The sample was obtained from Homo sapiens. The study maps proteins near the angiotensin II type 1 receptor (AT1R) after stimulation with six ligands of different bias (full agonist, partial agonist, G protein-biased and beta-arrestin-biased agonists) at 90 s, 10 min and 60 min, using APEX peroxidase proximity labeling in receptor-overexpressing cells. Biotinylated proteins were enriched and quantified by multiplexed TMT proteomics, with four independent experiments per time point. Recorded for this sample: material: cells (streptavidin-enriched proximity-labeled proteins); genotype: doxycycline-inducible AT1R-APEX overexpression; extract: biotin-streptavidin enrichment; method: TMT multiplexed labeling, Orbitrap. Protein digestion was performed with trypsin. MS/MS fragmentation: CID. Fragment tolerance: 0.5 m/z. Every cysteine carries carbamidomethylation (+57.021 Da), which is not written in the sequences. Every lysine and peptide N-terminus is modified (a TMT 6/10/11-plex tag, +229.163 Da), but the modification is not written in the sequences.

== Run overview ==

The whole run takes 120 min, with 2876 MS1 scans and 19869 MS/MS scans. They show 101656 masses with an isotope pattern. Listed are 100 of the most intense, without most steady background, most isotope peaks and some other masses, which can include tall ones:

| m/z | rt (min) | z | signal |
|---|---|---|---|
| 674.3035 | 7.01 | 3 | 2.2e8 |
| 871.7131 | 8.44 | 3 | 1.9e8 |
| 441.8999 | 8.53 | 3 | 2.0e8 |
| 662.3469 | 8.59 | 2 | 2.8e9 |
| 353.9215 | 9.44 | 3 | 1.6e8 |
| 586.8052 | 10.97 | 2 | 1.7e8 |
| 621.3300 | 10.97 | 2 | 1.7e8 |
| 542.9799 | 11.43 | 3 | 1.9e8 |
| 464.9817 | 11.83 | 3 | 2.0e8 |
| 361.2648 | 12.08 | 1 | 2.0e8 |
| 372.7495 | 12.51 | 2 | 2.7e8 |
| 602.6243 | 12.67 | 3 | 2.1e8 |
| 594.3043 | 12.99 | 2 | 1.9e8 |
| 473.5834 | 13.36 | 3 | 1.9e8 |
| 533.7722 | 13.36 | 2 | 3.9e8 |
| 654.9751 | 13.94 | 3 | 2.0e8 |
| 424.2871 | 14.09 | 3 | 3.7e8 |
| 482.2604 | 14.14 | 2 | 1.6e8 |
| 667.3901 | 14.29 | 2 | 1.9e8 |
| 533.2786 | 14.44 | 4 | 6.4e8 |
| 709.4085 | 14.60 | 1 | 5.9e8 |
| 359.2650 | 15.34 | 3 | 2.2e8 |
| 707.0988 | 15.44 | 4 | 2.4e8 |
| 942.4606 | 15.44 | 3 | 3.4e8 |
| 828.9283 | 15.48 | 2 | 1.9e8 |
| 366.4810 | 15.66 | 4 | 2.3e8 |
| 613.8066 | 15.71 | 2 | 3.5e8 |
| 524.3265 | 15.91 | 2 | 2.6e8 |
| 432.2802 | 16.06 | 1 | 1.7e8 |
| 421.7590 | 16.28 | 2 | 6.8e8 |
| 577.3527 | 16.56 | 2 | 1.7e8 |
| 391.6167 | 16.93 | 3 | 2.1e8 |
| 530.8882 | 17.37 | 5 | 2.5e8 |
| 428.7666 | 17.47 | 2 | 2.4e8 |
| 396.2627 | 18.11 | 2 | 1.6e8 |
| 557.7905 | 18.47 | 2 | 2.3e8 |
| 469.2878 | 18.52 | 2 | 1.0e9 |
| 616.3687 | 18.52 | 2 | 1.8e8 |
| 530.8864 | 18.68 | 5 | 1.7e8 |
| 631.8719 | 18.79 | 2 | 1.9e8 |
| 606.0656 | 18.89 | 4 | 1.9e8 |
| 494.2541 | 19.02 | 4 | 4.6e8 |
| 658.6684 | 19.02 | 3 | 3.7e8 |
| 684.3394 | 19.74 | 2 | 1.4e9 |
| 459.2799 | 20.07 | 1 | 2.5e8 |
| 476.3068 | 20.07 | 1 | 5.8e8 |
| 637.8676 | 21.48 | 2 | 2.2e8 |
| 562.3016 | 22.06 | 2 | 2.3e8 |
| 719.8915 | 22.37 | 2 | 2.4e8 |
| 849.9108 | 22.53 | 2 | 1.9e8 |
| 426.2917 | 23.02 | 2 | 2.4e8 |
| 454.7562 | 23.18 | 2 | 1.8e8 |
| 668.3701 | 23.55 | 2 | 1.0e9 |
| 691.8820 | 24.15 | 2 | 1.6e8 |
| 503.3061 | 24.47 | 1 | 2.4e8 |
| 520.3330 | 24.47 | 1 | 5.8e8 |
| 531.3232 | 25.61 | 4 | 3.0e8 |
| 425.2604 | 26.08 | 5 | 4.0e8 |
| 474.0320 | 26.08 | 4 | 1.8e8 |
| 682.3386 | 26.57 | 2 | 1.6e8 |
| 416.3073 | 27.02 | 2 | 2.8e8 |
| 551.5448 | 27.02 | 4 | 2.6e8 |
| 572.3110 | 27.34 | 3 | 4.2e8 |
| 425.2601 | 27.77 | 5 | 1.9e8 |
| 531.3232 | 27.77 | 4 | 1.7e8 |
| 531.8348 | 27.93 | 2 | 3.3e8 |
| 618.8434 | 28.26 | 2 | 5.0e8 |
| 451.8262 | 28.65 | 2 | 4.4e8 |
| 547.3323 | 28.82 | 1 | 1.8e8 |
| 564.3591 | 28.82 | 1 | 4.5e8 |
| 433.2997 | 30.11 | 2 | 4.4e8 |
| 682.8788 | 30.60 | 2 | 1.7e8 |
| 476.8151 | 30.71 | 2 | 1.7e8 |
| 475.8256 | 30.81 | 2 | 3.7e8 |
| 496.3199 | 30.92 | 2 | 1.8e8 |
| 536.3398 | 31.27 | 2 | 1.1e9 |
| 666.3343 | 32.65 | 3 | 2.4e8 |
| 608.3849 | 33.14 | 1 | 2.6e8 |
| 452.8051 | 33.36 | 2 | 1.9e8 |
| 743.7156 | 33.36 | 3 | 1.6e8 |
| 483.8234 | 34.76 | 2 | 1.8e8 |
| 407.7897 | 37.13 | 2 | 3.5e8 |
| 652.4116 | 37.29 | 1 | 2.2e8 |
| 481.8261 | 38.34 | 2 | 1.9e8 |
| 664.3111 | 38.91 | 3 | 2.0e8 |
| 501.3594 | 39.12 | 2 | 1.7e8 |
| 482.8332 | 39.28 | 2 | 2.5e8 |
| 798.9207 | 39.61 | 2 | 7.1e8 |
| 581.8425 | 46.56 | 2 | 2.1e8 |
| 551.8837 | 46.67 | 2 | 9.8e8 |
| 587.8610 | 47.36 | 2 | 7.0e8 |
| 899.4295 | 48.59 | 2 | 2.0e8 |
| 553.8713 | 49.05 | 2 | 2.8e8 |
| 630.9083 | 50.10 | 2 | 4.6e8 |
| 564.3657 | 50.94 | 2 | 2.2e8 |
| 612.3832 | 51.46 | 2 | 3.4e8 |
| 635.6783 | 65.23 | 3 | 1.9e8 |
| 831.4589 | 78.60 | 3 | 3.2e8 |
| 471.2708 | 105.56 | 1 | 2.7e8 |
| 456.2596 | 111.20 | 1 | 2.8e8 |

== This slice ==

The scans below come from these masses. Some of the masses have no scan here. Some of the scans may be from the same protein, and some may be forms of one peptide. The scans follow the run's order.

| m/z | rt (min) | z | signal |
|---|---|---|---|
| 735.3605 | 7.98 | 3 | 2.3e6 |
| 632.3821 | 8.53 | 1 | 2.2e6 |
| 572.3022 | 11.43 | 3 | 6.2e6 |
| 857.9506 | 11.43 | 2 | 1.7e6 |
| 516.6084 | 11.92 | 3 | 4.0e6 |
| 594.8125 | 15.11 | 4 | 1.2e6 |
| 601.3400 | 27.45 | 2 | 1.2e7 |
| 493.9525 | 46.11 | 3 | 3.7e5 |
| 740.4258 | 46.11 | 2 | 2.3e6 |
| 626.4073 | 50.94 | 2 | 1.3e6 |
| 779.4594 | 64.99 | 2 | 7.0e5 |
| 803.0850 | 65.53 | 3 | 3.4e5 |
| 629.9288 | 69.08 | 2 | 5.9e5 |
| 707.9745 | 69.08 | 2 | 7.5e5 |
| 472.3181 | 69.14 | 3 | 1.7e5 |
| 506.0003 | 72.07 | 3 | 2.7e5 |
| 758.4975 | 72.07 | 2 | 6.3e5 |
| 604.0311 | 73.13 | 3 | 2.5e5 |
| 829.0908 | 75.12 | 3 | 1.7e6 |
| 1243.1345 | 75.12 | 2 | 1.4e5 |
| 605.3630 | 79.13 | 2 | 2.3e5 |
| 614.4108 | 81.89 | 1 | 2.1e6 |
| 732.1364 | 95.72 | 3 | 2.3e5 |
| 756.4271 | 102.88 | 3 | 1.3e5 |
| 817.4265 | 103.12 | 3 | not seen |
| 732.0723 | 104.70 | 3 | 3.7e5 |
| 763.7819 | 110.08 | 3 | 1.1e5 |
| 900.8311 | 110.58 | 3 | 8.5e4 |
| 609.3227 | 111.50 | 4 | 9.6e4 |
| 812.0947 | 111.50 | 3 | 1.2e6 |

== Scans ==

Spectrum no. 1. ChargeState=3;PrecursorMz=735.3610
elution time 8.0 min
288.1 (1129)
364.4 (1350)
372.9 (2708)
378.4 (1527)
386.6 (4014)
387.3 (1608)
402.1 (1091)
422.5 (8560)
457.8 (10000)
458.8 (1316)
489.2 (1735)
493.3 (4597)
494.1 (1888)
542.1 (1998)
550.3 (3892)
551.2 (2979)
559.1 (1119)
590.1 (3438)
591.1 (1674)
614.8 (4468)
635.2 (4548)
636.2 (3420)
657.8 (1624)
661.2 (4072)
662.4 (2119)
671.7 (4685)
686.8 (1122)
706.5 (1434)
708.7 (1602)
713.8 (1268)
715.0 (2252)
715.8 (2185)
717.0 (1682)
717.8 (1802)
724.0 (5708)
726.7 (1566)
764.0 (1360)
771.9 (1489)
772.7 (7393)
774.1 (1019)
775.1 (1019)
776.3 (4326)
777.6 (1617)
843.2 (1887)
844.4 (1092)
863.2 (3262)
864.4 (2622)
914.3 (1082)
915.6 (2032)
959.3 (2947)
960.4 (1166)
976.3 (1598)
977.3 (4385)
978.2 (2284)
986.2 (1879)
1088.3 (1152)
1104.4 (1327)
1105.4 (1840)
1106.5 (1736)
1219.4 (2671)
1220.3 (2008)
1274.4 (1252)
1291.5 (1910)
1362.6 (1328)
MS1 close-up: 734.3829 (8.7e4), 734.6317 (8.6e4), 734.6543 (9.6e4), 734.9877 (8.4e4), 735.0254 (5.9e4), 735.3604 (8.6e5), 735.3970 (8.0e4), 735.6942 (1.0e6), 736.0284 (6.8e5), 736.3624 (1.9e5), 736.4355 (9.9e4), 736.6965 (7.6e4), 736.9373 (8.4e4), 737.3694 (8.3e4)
Candidate: QYNHAAANQNSNATSN(deam)IR
Chance of being right: 40%
Competing matches: QYNHAAANQNSN(deam)ATSNIR, probability 35%; QYNHAAANQN(deam)SNATSNIR, probability 5%
The peaks do not settle the modification site.
From: USP6 N-terminal-like protein (USP6NL, Q92738), if the peptide is right
Labelled peaks for the leading candidate: 288.1 y2 | 386.6 b4++ | 422.5 b5++ | 457.8 b6++ | 489.2 y9++ | 493.3 b7++ or a2 | 550.3 b8++ | 614.8 b9++ | 635.2 b3 | 671.7 b10++ | 715.0 b11++ | 717.0 y14++ | 771.9 b12++ | 776.3 y7 | 843.2 b5 | 844.4 b5 iso1 | 863.2 y8 | 914.3 b6 | 959.3 b16++ or y9-H2O | 977.3 y9 | 978.2 y9 iso1 | 1105.4 y10 | 1219.4 y11 | 1220.3 y11 iso1

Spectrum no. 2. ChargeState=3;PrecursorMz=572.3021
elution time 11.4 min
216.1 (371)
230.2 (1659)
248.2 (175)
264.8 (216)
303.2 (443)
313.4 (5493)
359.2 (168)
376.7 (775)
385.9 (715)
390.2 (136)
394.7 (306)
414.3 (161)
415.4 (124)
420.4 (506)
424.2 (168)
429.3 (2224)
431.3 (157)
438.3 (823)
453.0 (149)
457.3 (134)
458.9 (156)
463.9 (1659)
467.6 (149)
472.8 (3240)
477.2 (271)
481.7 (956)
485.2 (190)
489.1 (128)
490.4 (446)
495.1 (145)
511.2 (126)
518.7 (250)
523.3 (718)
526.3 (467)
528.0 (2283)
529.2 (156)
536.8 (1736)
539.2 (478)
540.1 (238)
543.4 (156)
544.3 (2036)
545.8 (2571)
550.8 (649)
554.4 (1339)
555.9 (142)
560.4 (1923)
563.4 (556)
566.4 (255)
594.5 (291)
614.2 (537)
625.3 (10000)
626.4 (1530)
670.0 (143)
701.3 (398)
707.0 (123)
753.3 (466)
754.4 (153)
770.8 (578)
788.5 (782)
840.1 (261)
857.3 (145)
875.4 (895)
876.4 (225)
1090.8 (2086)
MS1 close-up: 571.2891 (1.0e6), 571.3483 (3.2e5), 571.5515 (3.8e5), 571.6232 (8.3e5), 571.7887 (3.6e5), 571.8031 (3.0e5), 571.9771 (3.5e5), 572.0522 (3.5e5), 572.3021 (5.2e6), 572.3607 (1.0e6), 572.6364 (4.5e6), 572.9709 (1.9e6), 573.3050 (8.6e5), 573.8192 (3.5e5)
Candidate: LAAESSSSQPPQQR
Chance of being right: 99%
From: Dystrobrevin alpha (DTNA, Q9Y4J8)
Labelled peaks: 216.1 y3++ | 264.8 y4++ | 303.2 y2 | 313.4 y5++ | 429.3 b7-H2O++ | 438.3 b7++ | 463.9 y8++ | 472.8 b8-H2O++ | 481.7 b8++ | 528.0 y4 | 536.8 b9-H2O++ | 545.8 b9++ | 566.4 p-H2O+++ | 594.5 b10++ | 614.2 b4 | 625.3 y5 | 626.4 y5 iso1 | 701.3 b5 | 753.3 y6 | 754.4 y6 iso1 | 770.8 b13++ | 788.5 b6 | 875.4 b7 | 876.4 b7 iso1

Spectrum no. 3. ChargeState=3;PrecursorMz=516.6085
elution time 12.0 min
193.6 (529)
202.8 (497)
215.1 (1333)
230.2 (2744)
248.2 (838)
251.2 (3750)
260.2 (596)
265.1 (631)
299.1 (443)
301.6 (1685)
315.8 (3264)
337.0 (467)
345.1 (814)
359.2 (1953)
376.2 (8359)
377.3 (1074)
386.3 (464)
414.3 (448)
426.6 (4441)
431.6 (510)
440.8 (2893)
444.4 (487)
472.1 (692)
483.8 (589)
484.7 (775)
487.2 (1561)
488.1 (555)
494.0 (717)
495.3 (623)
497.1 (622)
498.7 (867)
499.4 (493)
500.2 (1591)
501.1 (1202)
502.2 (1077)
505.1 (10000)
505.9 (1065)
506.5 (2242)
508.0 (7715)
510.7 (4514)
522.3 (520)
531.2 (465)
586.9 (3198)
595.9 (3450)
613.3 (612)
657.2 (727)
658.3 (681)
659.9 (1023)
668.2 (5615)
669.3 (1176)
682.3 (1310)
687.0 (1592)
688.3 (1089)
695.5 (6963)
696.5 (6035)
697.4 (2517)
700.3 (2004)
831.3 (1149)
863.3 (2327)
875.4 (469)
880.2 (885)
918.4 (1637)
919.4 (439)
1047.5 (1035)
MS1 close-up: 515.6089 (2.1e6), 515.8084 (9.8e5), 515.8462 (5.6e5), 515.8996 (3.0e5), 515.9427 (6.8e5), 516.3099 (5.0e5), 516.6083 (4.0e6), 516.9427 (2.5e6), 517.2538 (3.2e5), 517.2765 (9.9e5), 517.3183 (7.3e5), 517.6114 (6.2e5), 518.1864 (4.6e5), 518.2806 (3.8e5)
Candidate: RDESYYEK
Chance of being right: 99%
From: Stonin-1 (STON1, Q9Y6Q2)
Labelled peaks: 193.6 b1++ | 251.2 b2++ | 315.8 b3++ | 359.2 b4++ or y1-NH3 | 376.2 y1 | 377.3 y1 iso1 | 386.3 b1 | 431.6 b5-H2O++ | 440.8 b5++ | 487.2 y2-H2O | 505.1 y2 | 510.7 p-H2O+++ | 522.3 b6++ | 586.9 b7++ | 613.3 b3-NH3 | 668.2 y3 | 669.3 y3 iso1 | 831.3 y4 | 880.2 b5 | 918.4 y5 | 919.4 y5 iso1 | 1047.5 y6

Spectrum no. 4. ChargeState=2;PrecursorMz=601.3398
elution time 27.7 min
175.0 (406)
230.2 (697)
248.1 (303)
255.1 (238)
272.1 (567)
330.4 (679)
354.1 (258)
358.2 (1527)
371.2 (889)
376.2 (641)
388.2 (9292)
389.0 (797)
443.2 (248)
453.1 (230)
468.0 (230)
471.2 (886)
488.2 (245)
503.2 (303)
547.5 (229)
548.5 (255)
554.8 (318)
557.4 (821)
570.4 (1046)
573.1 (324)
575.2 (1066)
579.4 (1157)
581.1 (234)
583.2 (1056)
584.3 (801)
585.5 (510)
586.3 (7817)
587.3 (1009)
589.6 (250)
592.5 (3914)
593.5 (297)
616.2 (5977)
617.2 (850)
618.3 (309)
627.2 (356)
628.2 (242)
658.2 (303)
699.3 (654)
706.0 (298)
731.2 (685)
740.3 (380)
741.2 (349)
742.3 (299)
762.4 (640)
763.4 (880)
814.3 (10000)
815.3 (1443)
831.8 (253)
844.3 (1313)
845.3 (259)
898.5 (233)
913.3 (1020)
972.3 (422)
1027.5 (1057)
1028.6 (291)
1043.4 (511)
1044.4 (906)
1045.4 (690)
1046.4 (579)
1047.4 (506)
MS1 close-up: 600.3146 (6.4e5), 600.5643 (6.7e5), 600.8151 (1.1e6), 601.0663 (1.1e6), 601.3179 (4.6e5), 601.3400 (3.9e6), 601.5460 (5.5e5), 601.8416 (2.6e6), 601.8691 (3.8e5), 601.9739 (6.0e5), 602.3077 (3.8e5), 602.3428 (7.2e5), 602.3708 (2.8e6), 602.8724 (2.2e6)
Candidate: QIDLDVNR
Chance of being right: 99%
From: USP6 N-terminal-like protein (USP6NL, Q92738)
Labelled peaks: 175.0 y1 | 272.1 y2-NH3 | 358.2 b1 | 371.2 y3-NH3 | 388.2 y3 | 389.0 y3 iso1 | 443.2 a2 | 471.2 b2 | 503.2 y4 | 586.3 b3 | 587.3 b3 iso1 | 592.5 p-H2O++ | 616.2 y5 | 617.2 y5 iso1 | 699.3 b4 | 731.2 y6 | 814.3 b5 | 815.3 b5 iso1 | 844.3 y7 | 845.3 y7 iso1 | 913.3 b6 | 1027.5 b7 | 1028.6 b7 iso1

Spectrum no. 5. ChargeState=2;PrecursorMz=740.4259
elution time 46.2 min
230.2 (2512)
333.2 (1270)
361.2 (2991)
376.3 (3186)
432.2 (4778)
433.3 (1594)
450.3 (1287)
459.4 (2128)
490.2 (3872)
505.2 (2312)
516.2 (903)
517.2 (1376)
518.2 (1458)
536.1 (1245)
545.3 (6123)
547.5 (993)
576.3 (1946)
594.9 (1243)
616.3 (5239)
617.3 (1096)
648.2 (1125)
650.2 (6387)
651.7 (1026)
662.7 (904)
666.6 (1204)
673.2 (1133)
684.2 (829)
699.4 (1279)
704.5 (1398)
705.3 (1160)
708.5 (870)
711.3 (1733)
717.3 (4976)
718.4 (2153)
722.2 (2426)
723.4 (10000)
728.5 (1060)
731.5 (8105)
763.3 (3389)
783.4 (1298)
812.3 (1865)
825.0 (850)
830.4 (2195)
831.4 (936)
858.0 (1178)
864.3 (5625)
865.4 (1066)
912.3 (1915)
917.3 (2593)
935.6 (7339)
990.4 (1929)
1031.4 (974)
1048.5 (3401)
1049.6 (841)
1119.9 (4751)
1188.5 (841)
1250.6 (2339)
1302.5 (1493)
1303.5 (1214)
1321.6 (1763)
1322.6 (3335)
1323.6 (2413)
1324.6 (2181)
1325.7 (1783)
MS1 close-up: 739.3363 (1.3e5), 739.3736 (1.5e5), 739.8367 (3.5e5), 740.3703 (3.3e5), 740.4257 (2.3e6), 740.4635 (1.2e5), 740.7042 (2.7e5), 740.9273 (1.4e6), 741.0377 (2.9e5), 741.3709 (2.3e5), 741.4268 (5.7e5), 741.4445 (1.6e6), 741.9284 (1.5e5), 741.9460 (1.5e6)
Candidate: MALATLCGGK
Chance of being right: 99%
From: Dystrobrevin alpha (DTNA, Q9Y4J8)
Labelled peaks: 333.2 a1 | 361.2 b1 | 376.3 y1 | 432.2 b2 | 490.2 y3 | 517.2 a3 | 545.3 b3 | 616.3 b4 | 617.3 b4 iso1 | 650.2 y4 | 699.4 b5-H2O | 717.3 b5 | 718.4 b5 iso1 | 731.5 p-H2O++ | 763.3 y5 | 812.3 b6-H2O | 830.4 b6 | 831.4 b6 iso1 | 864.3 y6 | 865.4 y6 iso1 | 935.6 y7 | 990.4 b7 | 1031.4 y8-NH3 | 1048.5 y8 | 1049.6 y8 iso1 | 1119.9 y9

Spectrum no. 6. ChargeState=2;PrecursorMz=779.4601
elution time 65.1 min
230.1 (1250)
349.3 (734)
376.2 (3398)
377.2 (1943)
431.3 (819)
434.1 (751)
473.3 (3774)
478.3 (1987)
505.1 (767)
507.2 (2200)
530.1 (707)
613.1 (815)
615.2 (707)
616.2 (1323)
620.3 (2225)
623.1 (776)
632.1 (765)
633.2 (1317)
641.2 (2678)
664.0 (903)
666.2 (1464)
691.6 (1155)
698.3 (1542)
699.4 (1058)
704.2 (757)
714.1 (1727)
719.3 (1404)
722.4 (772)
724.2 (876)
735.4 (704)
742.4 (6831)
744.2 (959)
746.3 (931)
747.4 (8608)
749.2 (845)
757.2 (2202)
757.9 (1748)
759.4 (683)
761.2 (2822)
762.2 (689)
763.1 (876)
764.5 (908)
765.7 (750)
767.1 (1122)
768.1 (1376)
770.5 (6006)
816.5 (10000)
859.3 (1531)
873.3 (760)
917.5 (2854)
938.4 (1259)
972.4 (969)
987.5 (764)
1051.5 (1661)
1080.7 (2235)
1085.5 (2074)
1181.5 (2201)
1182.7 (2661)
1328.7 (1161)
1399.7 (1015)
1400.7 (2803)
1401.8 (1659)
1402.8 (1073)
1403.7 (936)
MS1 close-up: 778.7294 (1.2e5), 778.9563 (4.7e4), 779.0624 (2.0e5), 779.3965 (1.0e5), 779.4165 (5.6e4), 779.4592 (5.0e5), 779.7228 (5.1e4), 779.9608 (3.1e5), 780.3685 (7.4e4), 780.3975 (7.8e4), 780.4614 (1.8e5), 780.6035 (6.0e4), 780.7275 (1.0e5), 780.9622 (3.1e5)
Candidate: FTYTPVLMK
Chance of being right: 99%
From: Nuclear factor of activated T-cells, cytoplasmic 3 (NFATC3, Q12968)
Labelled peaks: 349.3 a1 | 376.2 y1 | 478.3 b2 | 507.2 y2 | 620.3 y3 | 623.1 b3-H2O | 641.2 b3 | 719.3 y4 | 724.2 b4-H2O | 742.4 b4 | 770.5 p-H2O++ | 816.5 y5 | 917.5 y6 | 938.4 b6 | 1051.5 b7 | 1080.7 y7 | 1181.5 y8 | 1182.7 b8

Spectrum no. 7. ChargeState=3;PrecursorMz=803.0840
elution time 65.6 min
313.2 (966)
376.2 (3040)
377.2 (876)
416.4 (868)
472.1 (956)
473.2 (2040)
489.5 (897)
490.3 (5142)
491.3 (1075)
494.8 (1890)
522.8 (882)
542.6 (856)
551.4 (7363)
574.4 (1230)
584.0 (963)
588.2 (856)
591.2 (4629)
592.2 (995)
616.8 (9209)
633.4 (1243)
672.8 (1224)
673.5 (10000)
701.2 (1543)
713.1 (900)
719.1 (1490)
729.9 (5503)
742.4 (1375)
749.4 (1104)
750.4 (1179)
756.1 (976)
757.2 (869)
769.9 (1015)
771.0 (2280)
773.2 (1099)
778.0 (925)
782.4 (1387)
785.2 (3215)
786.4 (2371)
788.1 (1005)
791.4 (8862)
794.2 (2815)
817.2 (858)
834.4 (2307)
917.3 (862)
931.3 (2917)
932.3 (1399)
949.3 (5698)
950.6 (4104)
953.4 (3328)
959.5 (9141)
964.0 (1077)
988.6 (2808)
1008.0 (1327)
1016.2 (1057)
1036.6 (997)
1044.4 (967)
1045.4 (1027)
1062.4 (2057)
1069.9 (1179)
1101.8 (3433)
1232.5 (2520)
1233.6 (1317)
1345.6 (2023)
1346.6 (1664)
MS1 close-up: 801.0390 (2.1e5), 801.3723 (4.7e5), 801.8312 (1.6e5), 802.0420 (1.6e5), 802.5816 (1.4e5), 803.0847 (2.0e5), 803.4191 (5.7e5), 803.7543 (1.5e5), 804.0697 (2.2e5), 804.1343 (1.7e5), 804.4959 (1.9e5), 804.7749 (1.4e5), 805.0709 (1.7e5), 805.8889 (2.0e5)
Candidate: AVEN(deam)GSEALMILDDQTNK
Chance of being right: 90%
From: Disabled homolog 2 (DAB2, P98082)
Labelled peaks: 376.2 y1 | 377.2 y1 iso1 | 473.2 y2-NH3 | 490.3 y2 | 491.3 y2 iso1 | 551.4 b9++ | 591.2 y3 | 592.2 y3 iso1 | 616.8 b10++ | 673.5 b11++ | 701.2 b5 | 729.9 b12++ | 834.4 y5 | 917.3 b7 | 949.3 y6 | 950.6 b16-H2O++ | 959.5 b16++ | 988.6 b8 | 1062.4 y7 | 1232.5 b10 | 1233.6 b10 iso1 | 1345.6 b11 | 1346.6 b11 iso1

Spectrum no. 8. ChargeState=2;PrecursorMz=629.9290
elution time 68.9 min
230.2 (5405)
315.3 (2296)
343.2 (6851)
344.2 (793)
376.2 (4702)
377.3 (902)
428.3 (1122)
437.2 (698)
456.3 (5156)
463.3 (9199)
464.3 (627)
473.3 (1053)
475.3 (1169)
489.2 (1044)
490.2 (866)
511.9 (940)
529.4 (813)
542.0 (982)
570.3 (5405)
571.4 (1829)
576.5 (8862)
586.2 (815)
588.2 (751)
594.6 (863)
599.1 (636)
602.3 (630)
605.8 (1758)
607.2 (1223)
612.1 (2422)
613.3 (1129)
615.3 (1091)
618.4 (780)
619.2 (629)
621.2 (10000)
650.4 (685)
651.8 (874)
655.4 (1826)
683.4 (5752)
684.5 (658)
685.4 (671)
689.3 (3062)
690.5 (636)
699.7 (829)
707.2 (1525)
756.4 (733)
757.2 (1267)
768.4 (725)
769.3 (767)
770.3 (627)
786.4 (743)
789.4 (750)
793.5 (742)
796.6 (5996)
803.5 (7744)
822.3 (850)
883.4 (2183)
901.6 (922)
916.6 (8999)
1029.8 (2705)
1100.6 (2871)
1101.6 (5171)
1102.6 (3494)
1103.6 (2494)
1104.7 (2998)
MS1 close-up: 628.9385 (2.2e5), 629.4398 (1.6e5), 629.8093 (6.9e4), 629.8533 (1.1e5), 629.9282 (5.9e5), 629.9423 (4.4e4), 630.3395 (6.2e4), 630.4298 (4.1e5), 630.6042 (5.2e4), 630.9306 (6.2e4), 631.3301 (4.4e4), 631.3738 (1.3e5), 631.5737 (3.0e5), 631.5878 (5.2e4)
Candidate: LLNLISK
Chance of being right: 99%
From: Phorbol-12-myristate-13-acetate-induced protein 1 (PMAIP1, Q13794)
Labelled peaks: 315.3 a1 | 343.2 b1 | 376.2 y1 | 377.3 y1 iso1 | 428.3 a2 | 456.3 b2 | 463.3 y2 | 464.3 y2 iso1 | 570.3 b3 | 571.4 b3 iso1 | 576.5 y3 | 621.2 p-H2O++ | 683.4 b4 | 684.5 b4 iso1 | 689.3 y4 | 690.5 y4 iso1 | 786.4 y5-NH3 | 796.6 b5 | 803.5 y5 | 883.4 b6 | 916.6 y6

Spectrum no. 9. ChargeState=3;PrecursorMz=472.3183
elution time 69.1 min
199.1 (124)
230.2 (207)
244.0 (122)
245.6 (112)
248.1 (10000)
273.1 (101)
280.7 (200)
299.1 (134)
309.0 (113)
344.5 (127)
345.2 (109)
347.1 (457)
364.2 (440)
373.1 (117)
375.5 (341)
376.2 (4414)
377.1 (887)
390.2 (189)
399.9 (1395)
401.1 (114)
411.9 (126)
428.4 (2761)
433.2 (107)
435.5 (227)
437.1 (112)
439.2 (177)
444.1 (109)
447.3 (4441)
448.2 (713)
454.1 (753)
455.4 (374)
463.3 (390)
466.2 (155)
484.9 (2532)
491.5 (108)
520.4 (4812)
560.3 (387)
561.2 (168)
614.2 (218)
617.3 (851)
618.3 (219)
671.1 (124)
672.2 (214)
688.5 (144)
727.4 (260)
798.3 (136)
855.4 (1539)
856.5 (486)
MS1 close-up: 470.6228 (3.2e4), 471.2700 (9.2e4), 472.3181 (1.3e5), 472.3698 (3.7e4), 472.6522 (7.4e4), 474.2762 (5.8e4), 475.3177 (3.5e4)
Candidate: TLVALAGLAK
Chance of being right: 99%
From: Calponin-3 (CNN3, Q15417)
Labelled peaks: 364.2 b5++ | 376.2 y1 | 377.1 y1 iso1 | 399.9 b6++ | 428.4 b7++ | 447.3 y2 | 448.2 y2 iso1 | 484.9 b8++ | 520.4 b9++ | 560.3 y3 | 561.2 y3 iso1 | 614.2 b4 | 617.3 y4 | 618.3 y4 iso1 | 727.4 b5 | 855.4 b7 | 856.5 b7 iso1

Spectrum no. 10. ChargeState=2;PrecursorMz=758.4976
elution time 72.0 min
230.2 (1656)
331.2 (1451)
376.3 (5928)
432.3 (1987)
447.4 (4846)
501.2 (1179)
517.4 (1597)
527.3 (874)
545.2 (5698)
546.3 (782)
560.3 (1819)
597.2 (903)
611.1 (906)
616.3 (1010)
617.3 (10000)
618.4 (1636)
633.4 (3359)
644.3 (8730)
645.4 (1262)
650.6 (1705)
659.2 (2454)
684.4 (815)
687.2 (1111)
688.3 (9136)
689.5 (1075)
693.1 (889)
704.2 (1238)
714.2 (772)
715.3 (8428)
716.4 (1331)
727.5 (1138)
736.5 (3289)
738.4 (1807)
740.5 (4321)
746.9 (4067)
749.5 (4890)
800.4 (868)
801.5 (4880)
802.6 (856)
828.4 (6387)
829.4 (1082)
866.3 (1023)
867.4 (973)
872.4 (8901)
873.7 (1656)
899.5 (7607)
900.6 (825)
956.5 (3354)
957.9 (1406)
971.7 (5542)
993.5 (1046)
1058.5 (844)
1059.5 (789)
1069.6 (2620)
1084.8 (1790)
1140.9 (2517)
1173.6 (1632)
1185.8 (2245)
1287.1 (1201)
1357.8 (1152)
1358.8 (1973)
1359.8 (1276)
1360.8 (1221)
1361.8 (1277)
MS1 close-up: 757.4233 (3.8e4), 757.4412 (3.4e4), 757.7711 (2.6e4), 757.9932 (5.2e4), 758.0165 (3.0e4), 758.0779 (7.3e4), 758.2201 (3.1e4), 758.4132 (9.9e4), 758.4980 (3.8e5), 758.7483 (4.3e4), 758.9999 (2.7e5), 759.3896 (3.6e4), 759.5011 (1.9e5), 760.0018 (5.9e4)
Compared with scan 9, this peptide measures about 101.05 Da heavier. Shared peaks include that scan's y1, y2, y3 and y4. Shifted by that mass: scan 9's b4 to 715.3 (b5 here), b5 to 828.4 (b6 here), b7 to 956.5 (b8 here).
Candidate: TTLVALAGLAK
Chance of being right: 99%
From: Calponin-3 (CNN3, Q15417)
Labelled peaks: 331.2 b1 | 376.3 y1 | 432.3 b2 | 447.4 y2 | 527.3 b3-H2O | 545.2 b3 | 546.3 b3 iso1 | 560.3 y3 | 616.3 a4 | 617.3 y4 | 618.4 y4 iso1 | 644.3 b4 | 645.4 b4 iso1 | 688.3 y5 | 715.3 b5 | 716.4 b5 iso1 | 749.5 p-H2O++ | 800.4 a6 | 801.5 y6 | 802.6 y6 iso1 | 828.4 b6 | 829.4 b6 iso1 | 872.4 y7 | 899.5 b7 | 900.6 b7 iso1 | 956.5 b8 | 971.7 y8 | 1069.6 b9 | 1084.8 y9 | 1185.8 y10

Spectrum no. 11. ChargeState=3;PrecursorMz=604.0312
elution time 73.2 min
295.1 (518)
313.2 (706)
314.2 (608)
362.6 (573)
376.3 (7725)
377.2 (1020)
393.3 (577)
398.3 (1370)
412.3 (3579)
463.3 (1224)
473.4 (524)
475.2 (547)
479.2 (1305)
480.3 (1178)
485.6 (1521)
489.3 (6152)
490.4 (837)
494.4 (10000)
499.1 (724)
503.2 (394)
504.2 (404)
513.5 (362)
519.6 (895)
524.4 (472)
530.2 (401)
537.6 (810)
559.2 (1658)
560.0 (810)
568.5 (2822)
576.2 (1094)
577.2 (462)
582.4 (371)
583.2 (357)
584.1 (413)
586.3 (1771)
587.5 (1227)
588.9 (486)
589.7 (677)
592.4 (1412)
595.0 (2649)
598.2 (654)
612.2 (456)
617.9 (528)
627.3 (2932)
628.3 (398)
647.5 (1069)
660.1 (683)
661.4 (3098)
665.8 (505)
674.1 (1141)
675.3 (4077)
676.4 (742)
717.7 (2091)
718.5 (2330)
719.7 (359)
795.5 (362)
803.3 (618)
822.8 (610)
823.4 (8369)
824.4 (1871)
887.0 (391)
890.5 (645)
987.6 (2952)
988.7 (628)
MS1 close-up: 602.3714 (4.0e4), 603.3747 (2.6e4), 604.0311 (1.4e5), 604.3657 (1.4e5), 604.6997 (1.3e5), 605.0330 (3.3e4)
Candidate: IHFPVPSQWIK
Chance of being right: 99%
From: Stonin-1 (STON1, Q9Y6Q2)
Labelled peaks: 376.3 y1 | 377.2 y1 iso1 | 412.3 b5++ | 489.3 y2 | 490.4 y2 iso1 | 494.4 y6++ | 504.2 b7++ | 568.5 b8++ | 592.4 y8++ | 627.3 b3 | 628.3 b3 iso1 | 661.4 b9++ | 665.8 y9++ | 675.3 y3 | 676.4 y3 iso1 | 717.7 b10++ | 823.4 b5 | 824.4 b5 iso1 | 890.5 y5 | 987.6 y6 | 988.7 y6 iso1

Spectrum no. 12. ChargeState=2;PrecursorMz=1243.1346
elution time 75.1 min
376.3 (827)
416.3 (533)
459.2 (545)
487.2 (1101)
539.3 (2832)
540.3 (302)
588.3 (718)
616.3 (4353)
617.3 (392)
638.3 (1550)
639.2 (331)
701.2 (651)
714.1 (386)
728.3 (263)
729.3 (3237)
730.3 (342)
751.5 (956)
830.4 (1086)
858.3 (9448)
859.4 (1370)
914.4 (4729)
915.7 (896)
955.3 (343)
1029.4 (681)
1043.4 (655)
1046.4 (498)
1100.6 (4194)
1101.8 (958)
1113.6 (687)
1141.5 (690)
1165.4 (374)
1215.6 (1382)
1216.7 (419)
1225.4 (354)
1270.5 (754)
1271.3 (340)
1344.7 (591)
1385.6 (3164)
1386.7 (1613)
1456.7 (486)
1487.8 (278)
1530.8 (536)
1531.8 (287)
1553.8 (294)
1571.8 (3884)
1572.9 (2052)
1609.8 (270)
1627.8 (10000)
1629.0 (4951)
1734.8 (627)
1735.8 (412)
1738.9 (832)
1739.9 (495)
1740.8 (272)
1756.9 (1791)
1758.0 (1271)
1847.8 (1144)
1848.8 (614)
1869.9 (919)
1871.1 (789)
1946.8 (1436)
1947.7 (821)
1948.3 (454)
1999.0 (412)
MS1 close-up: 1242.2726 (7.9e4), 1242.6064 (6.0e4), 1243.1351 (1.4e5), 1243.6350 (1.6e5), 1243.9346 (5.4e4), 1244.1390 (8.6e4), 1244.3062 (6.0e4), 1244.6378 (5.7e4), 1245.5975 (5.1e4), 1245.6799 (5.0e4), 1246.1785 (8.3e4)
Candidate: EGAEIEPWEDADYLVYK
Chance of being right: 99%
From: USP6 N-terminal-like protein (USP6NL, Q92738)
Labelled peaks: 376.3 y1 | 416.3 b2 | 459.2 a3 | 487.2 b3 | 539.3 y2 | 540.3 y2 iso1 | 588.3 a4 | 616.3 b4 | 617.3 b4 iso1 | 638.3 y3 | 639.2 y3 iso1 | 701.2 a5 | 729.3 b5 | 730.3 b5 iso1 | 751.5 y4 | 830.4 a6 | 858.3 b6 | 859.4 b6 iso1 | 914.4 y5 | 955.3 b7 | 1029.4 y6 | 1100.6 y7 | 1141.5 b8 | 1215.6 y8 | 1216.7 y8 iso1 | 1270.5 b9 | 1271.3 b9 iso1 | 1344.7 y9 | 1385.6 b10 | 1386.7 b10 iso1 | 1456.7 b11 | 1530.8 y10 | 1531.8 y10 iso1 | 1553.8 b12-H2O | 1571.8 b12 | 1572.9 b12 iso1 | 1609.8 y11-H2O | 1627.8 y11 | 1629.0 y11 iso1 | 1734.8 b13 | 1735.8 b13 iso1 | 1738.9 y12-H2O | 1756.9 y12 | 1758.0 y12 iso1 | 1847.8 b14 | 1848.8 b14 iso1 | 1869.9 y13 | 1871.1 y13 iso1 | 1946.8 b15 | 1947.7 b15 iso1 | 1999.0 y14

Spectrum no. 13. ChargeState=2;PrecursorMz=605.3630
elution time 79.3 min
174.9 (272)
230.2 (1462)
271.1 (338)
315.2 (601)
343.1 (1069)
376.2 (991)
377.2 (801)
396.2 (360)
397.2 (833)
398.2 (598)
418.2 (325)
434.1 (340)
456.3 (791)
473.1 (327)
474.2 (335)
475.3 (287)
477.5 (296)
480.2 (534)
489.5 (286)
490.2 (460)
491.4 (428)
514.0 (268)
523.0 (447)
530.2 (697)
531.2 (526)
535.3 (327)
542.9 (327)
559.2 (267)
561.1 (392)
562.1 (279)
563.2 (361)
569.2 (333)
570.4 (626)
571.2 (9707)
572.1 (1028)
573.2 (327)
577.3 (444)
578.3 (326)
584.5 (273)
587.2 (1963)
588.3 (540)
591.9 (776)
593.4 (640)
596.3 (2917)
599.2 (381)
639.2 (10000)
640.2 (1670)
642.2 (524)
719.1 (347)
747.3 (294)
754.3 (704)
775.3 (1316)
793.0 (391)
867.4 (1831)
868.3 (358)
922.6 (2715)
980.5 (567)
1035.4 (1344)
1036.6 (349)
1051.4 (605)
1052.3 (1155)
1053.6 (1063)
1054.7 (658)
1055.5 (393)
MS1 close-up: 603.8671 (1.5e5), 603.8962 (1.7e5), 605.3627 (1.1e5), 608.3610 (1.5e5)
Candidate: LLDGFFIR
Chance of being right: 99%
From: E3 ubiquitin-protein ligase NEDD4 (NEDD4, P46934) (or a close relative)
Labelled peaks: 174.9 y1 | 271.1 y2-NH3 | 315.2 a1 | 343.1 b1 | 418.2 y3-NH3 | 456.3 b2 | 571.2 b3 | 572.1 b3 iso1 | 596.3 p-H2O++ | 639.2 y5 | 640.2 y5 iso1 | 754.3 y6 | 775.3 b5 | 867.4 y7 | 868.3 y7 iso1 | 922.6 b6 | 1035.4 b7 | 1036.6 b7 iso1

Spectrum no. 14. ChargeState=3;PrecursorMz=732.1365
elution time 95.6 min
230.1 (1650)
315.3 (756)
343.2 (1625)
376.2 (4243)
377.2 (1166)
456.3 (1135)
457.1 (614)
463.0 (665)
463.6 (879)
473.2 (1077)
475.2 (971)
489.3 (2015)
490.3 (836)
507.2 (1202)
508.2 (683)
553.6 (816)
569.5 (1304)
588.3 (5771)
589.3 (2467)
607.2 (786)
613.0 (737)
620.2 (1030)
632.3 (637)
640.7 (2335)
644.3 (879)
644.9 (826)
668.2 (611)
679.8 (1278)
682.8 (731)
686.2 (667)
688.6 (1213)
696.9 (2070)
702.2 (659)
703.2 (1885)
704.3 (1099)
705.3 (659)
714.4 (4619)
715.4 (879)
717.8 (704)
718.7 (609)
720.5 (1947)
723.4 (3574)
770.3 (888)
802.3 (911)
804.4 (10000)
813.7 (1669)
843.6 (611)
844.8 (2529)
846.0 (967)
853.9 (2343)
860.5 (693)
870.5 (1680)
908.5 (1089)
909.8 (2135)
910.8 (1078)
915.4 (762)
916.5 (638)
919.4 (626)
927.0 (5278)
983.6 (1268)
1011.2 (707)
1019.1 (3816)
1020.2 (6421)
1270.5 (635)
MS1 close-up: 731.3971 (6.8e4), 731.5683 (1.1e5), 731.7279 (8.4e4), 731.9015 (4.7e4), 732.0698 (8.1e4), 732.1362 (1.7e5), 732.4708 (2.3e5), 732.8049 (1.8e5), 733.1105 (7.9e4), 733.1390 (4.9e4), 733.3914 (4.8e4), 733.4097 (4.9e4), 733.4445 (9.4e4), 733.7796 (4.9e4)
Candidate: ILISLRPQELVDVIK
Chance of being right: 99%
From: Inositol 1,4,5-trisphosphate-gated calcium channel ITPR3 (ITPR3, Q14573)
Labelled peaks: 315.3 a1 | 343.2 b1 | 376.2 y1 | 377.2 y1 iso1 | 456.3 b2 | 489.3 y2 | 490.3 y2 iso1 | 569.5 b3 | 588.3 y3 | 589.3 y3 iso1 | 640.7 b9++ | 696.9 b10++ | 703.2 y4 | 704.3 y4 iso1 | 770.3 y11++ | 802.3 y5 | 804.4 b12++ | 813.7 y12++ | 853.9 b13++ | 870.5 y13++ | 908.5 b6-NH3 | 915.4 y6 | 927.0 y14++

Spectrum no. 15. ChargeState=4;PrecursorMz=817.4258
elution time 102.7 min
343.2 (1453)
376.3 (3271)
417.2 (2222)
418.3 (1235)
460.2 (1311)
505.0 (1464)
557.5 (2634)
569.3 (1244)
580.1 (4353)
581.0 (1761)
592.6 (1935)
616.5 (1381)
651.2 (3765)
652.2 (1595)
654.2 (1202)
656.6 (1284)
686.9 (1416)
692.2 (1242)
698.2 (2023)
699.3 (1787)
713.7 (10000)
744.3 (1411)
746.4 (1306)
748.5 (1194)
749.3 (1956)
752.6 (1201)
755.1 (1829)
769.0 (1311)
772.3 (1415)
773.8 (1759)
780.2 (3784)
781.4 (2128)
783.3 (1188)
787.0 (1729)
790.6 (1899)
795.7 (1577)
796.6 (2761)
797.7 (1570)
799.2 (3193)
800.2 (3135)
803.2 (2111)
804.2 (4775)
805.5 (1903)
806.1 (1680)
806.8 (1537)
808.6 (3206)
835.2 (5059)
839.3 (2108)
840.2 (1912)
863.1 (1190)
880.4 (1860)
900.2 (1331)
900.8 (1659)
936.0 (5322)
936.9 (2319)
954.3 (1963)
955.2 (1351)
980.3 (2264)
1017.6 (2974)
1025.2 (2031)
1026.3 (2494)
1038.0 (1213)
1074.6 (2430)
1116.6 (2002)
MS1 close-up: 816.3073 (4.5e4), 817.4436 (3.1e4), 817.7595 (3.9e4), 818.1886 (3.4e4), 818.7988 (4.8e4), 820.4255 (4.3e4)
Candidate: no peptide assigned

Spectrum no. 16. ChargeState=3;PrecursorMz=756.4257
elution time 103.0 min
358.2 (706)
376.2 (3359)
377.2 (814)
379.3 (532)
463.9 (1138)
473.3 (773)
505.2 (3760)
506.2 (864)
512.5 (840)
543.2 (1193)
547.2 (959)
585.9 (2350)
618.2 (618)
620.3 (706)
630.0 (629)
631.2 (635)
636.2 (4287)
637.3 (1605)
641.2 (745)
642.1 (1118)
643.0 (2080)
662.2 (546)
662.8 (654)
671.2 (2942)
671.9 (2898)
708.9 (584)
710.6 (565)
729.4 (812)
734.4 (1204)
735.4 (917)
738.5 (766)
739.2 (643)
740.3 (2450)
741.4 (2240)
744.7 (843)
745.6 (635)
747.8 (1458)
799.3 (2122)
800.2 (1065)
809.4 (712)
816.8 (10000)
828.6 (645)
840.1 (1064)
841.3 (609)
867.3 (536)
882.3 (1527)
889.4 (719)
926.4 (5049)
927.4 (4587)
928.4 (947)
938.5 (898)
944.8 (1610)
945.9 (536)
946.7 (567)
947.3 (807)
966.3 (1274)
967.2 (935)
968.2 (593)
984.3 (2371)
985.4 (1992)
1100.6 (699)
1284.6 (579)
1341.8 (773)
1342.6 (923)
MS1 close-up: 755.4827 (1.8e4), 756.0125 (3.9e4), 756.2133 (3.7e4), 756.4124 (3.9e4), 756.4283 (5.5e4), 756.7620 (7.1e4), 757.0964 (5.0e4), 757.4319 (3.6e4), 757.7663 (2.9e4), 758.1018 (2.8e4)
Candidate: IVAQVWPFLGQYMEK
Chance of being right: 99%
From: Extended synaptotagmin-1 (ESYT1, Q9BSJ8)
Labelled peaks: 358.2 y1-H2O | 376.2 y1 | 377.2 y1 iso1 | 505.2 y2 | 506.2 y2 iso1 | 512.5 b7++ | 585.9 b8++ | 618.2 y3-H2O | 636.2 y3 | 637.3 y3 iso1 | 641.2 b4 | 671.2 y9++ | 740.3 b5 | 799.3 y4 | 800.2 y4 iso1 | 816.8 b12++ | 882.3 b13++ | 926.4 b6 | 966.3 y6-H2O | 967.2 y6-H2O iso1 | 984.3 y6

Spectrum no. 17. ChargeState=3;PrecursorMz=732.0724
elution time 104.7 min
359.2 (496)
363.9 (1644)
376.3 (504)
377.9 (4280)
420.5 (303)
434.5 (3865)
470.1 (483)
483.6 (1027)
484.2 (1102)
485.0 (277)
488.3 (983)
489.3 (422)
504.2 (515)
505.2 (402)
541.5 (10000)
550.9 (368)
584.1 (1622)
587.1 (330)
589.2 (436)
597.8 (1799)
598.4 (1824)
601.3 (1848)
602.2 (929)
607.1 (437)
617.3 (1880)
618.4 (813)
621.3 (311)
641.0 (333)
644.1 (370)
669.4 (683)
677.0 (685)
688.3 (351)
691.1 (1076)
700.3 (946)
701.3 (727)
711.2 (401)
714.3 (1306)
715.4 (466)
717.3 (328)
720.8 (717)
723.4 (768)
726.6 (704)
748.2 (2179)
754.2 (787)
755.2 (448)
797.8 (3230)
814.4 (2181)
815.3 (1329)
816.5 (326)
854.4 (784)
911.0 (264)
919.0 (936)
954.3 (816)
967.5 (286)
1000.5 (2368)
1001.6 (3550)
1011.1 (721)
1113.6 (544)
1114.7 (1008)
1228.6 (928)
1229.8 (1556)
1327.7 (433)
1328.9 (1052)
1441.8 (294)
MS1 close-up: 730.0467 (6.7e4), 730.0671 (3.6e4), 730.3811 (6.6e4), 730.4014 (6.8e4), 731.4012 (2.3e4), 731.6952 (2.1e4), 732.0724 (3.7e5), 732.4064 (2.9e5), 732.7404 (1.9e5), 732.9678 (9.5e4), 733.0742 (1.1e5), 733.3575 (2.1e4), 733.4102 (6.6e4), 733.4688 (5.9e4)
Candidate: CNLHLVDIWNVIEALR
Chance of being right: 99%
From: Dystrobrevin alpha (DTNA, Q9Y4J8)
Labelled peaks: 359.2 y3 | 377.9 b4++ | 434.5 b5++ | 470.1 y4-H2O | 484.2 b6++ | 488.3 y4 | 489.3 y4 iso1 | 504.2 b2 | 541.5 b7++ | 597.8 b8++ | 601.3 y5 | 602.2 y5 iso1 | 617.3 b3 | 618.4 b3 iso1 | 691.1 b9++ | 700.3 y6 | 720.8 y12++ | 748.2 b10++ | 754.2 b4 | 755.2 b4 iso1 | 797.8 b11++ | 814.4 y7 | 815.3 y7 iso1 | 919.0 b13++ | 954.3 b14++ | 1000.5 y8 | 1001.6 b15-H2O++ | 1113.6 y9 | 1228.6 y10 | 1327.7 y11

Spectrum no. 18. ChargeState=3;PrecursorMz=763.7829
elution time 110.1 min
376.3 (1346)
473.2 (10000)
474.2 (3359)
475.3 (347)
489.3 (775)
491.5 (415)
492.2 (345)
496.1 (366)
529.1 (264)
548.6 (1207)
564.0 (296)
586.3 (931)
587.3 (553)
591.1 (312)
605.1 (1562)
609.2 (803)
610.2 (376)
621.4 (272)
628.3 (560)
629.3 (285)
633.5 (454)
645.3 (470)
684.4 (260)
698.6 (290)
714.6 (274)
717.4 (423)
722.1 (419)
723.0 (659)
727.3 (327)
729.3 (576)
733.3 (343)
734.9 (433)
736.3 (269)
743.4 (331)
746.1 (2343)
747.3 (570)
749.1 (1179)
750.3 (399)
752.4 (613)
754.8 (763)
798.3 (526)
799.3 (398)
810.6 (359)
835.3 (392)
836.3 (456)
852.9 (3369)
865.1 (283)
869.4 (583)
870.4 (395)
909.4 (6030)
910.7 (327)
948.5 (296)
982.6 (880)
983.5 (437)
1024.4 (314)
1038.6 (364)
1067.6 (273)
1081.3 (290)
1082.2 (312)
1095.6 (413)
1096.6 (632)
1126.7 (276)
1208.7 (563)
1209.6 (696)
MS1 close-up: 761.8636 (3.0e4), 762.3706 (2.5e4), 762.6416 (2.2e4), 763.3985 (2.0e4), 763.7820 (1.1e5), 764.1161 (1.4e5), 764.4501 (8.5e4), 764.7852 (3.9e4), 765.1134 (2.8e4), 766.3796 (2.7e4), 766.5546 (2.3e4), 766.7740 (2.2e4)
Candidate: DALVGLAILLGCDYLPK
Chance of being right: 99%
From: Flap endonuclease GEN homolog 1 (GEN1, Q17RS7)
Labelled peaks: 376.3 y1 | 473.2 y2 | 474.2 y2 iso1 | 529.1 b3 | 548.6 b9++ | 586.3 y3 | 605.1 b10++ | 628.3 b4 | 629.3 b4 iso1 | 746.1 y11++ | 852.9 b14++ | 869.4 b7 | 870.4 b7 iso1 | 909.4 b15++ | 982.6 b8 | 983.5 b8 iso1 | 1024.4 y6 | 1095.6 b9 | 1208.7 b10

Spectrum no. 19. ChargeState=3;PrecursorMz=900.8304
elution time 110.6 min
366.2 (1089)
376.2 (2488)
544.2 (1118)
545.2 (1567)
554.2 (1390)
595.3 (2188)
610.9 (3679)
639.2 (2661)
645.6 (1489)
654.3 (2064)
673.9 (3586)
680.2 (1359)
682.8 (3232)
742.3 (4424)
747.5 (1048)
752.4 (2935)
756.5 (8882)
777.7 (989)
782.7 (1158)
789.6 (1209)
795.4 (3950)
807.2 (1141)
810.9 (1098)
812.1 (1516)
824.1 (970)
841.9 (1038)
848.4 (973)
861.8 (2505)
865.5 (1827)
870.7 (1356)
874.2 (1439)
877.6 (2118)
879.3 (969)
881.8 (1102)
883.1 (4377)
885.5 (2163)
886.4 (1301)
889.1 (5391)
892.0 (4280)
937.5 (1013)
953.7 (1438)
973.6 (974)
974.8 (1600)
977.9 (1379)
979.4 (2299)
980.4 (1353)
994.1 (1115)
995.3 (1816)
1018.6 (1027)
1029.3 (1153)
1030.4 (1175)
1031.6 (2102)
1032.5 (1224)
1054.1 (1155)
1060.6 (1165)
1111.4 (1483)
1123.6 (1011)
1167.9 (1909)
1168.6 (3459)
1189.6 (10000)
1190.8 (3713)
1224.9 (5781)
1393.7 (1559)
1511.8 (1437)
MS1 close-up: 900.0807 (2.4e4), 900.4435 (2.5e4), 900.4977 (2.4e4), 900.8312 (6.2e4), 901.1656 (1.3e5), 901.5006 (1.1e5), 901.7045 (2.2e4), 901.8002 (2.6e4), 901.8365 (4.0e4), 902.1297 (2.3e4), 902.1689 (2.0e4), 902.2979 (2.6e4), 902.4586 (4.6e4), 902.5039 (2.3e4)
Candidate: HTLVDPSQLSGFPLNILCLLPH
Chance of being right: 99%
From: Protein furry homolog-like (FRYL, O94915)
Labelled peaks: 366.2 y3 | 554.2 b8++ | 595.3 y10++ | 610.9 b9++ | 639.2 y5 | 654.3 b10++ | 673.9 b11-H2O++ | 680.2 b4 | 682.8 b11++ | 747.5 b12-H2O++ | 752.4 y6 | 756.5 b12++ | 795.4 b5 | 861.8 y15++ or b14++ | 865.5 y7 | 953.7 y17++ | 974.8 b16++ | 979.4 y8 or b7 | 1031.6 b17++ | 1060.6 y19++ | 1111.4 b18++ | 1168.6 b19++ | 1189.6 y10 | 1190.8 y10 iso1 | 1224.9 b20++ | 1393.7 y12 | 1511.8 b12

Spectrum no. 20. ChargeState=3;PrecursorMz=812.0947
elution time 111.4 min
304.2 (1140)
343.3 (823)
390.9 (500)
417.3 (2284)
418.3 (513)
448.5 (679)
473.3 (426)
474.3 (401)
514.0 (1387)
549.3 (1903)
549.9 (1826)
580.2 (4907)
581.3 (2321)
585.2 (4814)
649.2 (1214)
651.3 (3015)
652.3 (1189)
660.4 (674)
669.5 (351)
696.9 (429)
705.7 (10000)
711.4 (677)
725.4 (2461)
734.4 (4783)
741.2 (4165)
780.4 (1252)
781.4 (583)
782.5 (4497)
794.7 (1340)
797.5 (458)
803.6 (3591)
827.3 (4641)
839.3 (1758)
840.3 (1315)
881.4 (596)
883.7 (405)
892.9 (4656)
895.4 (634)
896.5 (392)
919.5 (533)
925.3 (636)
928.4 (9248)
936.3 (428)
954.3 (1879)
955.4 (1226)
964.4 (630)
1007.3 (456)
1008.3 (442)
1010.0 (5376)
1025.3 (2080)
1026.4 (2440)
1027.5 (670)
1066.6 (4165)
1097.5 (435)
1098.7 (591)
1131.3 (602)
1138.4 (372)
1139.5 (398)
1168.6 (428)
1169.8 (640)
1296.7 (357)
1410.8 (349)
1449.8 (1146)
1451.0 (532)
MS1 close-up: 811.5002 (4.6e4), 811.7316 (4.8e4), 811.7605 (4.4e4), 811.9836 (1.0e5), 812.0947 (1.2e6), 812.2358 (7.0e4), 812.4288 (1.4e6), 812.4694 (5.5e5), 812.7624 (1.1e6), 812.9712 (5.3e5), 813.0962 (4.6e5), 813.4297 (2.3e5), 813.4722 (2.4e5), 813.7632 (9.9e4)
Candidate: LPQLVDMAAQIADGMAYIER
Chance of being right: 99%
From: Tyrosine-protein kinase Yes (YES1, P07947)
Labelled peaks: 304.2 y2 | 343.3 b1 | 417.3 y3 | 418.3 y3 iso1 | 549.3 b8++ | 580.2 y4 | 581.3 y4 iso1 | 649.2 b10++ | 651.3 y5 | 652.3 y5 iso1 | 660.4 y12-H2O++ | 669.5 y12++ | 705.7 b11++ | 741.2 b12++ | 780.4 b5 | 781.4 b5 iso1 | 827.3 b14++ | 839.3 y7 | 892.9 b15++ | 895.4 b6 | 896.5 b6 iso1 | 928.4 b16++ | 936.3 y8-H2O | 954.3 y8 | 955.4 y8 iso1 | 1007.3 y9-H2O | 1010.0 b17++ | 1025.3 y9 | 1026.4 b7 | 1027.5 b7 iso1 | 1097.5 b8 | 1138.4 y10 | 1168.6 b9 | 1296.7 b10

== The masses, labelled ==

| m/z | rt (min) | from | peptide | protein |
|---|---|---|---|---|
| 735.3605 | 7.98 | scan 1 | QYNHAAANQNSNATSN(deam)IR (only a guess) | USP6NL, if the peptide is right |
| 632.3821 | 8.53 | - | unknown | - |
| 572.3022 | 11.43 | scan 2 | LAAESSSSQPPQQR | DTNA |
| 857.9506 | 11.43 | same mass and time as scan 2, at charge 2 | LAAESSSSQPPQQR | DTNA |
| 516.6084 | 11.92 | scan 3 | RDESYYEK | STON1 |
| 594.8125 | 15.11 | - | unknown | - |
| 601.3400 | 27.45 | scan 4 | QIDLDVNR | USP6NL |
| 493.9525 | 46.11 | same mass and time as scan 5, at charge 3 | MALATLCGGK | DTNA |
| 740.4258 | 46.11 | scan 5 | MALATLCGGK | DTNA |
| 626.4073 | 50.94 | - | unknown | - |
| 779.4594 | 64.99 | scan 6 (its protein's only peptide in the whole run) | FTYTPVLMK | NFATC3 (rests on one peptide) |
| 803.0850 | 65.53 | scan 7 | AVEN(deam)GSEALMILDDQTNK | DAB2 |
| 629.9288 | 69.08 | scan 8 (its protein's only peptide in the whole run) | LLNLISK | PMAIP1 (rests on one peptide) |
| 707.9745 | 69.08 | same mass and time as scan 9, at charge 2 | TLVALAGLAK | CNN3 |
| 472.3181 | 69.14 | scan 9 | TLVALAGLAK | CNN3 |
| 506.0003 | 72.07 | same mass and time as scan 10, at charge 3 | TTLVALAGLAK | CNN3 |
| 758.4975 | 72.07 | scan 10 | TTLVALAGLAK | CNN3 |
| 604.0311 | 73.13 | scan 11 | IHFPVPSQWIK | STON1 |
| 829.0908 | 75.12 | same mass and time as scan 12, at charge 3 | EGAEIEPWEDADYLVYK | USP6NL |
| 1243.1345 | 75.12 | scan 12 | EGAEIEPWEDADYLVYK | USP6NL |
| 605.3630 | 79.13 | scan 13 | LLDGFFIR | NEDD4 (or a close relative) |
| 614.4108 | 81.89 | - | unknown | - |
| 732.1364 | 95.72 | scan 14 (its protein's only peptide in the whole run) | ILISLRPQELVDVIK | ITPR3 (rests on one peptide) |
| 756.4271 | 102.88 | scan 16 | IVAQVWPFLGQYMEK | ESYT1 |
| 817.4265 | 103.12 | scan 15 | unknown | - |
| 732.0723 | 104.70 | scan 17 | CNLHLVDIWNVIEALR | DTNA |
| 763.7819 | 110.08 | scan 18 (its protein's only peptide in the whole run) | DALVGLAILLGCDYLPK | GEN1 (rests on one peptide) |
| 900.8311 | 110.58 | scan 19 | HTLVDPSQLSGFPLNILCLLPH | FRYL |
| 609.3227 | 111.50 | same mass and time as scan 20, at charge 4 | LPQLVDMAAQIADGMAYIER | YES1 |
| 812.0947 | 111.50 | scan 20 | LPQLVDMAAQIADGMAYIER | YES1 |

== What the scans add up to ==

- Scans 2, 5 and 17: 3 peptides of Dystrobrevin alpha (DTNA, Q9Y4J8). These scans cover residues 48-63, 134-143 and 444-457 of its 743 residues.
- Scans 3 and 11: 2 peptides of Stonin-1 (STON1, Q9Y6Q2). These scans cover residues 466-473 and 570-580 of its 735 residues.
- Scans 4 and 12: 2 peptides of USP6 N-terminal-like protein (USP6NL, Q92738). These scans cover residues 27-43 and 143-150 of its 828 residues. Scan 1 may belong here too.
- Scans 9 and 10: 2 peptides of Calponin-3 (CNN3, Q15417). These scans cover residues 120-130 of its 329 residues.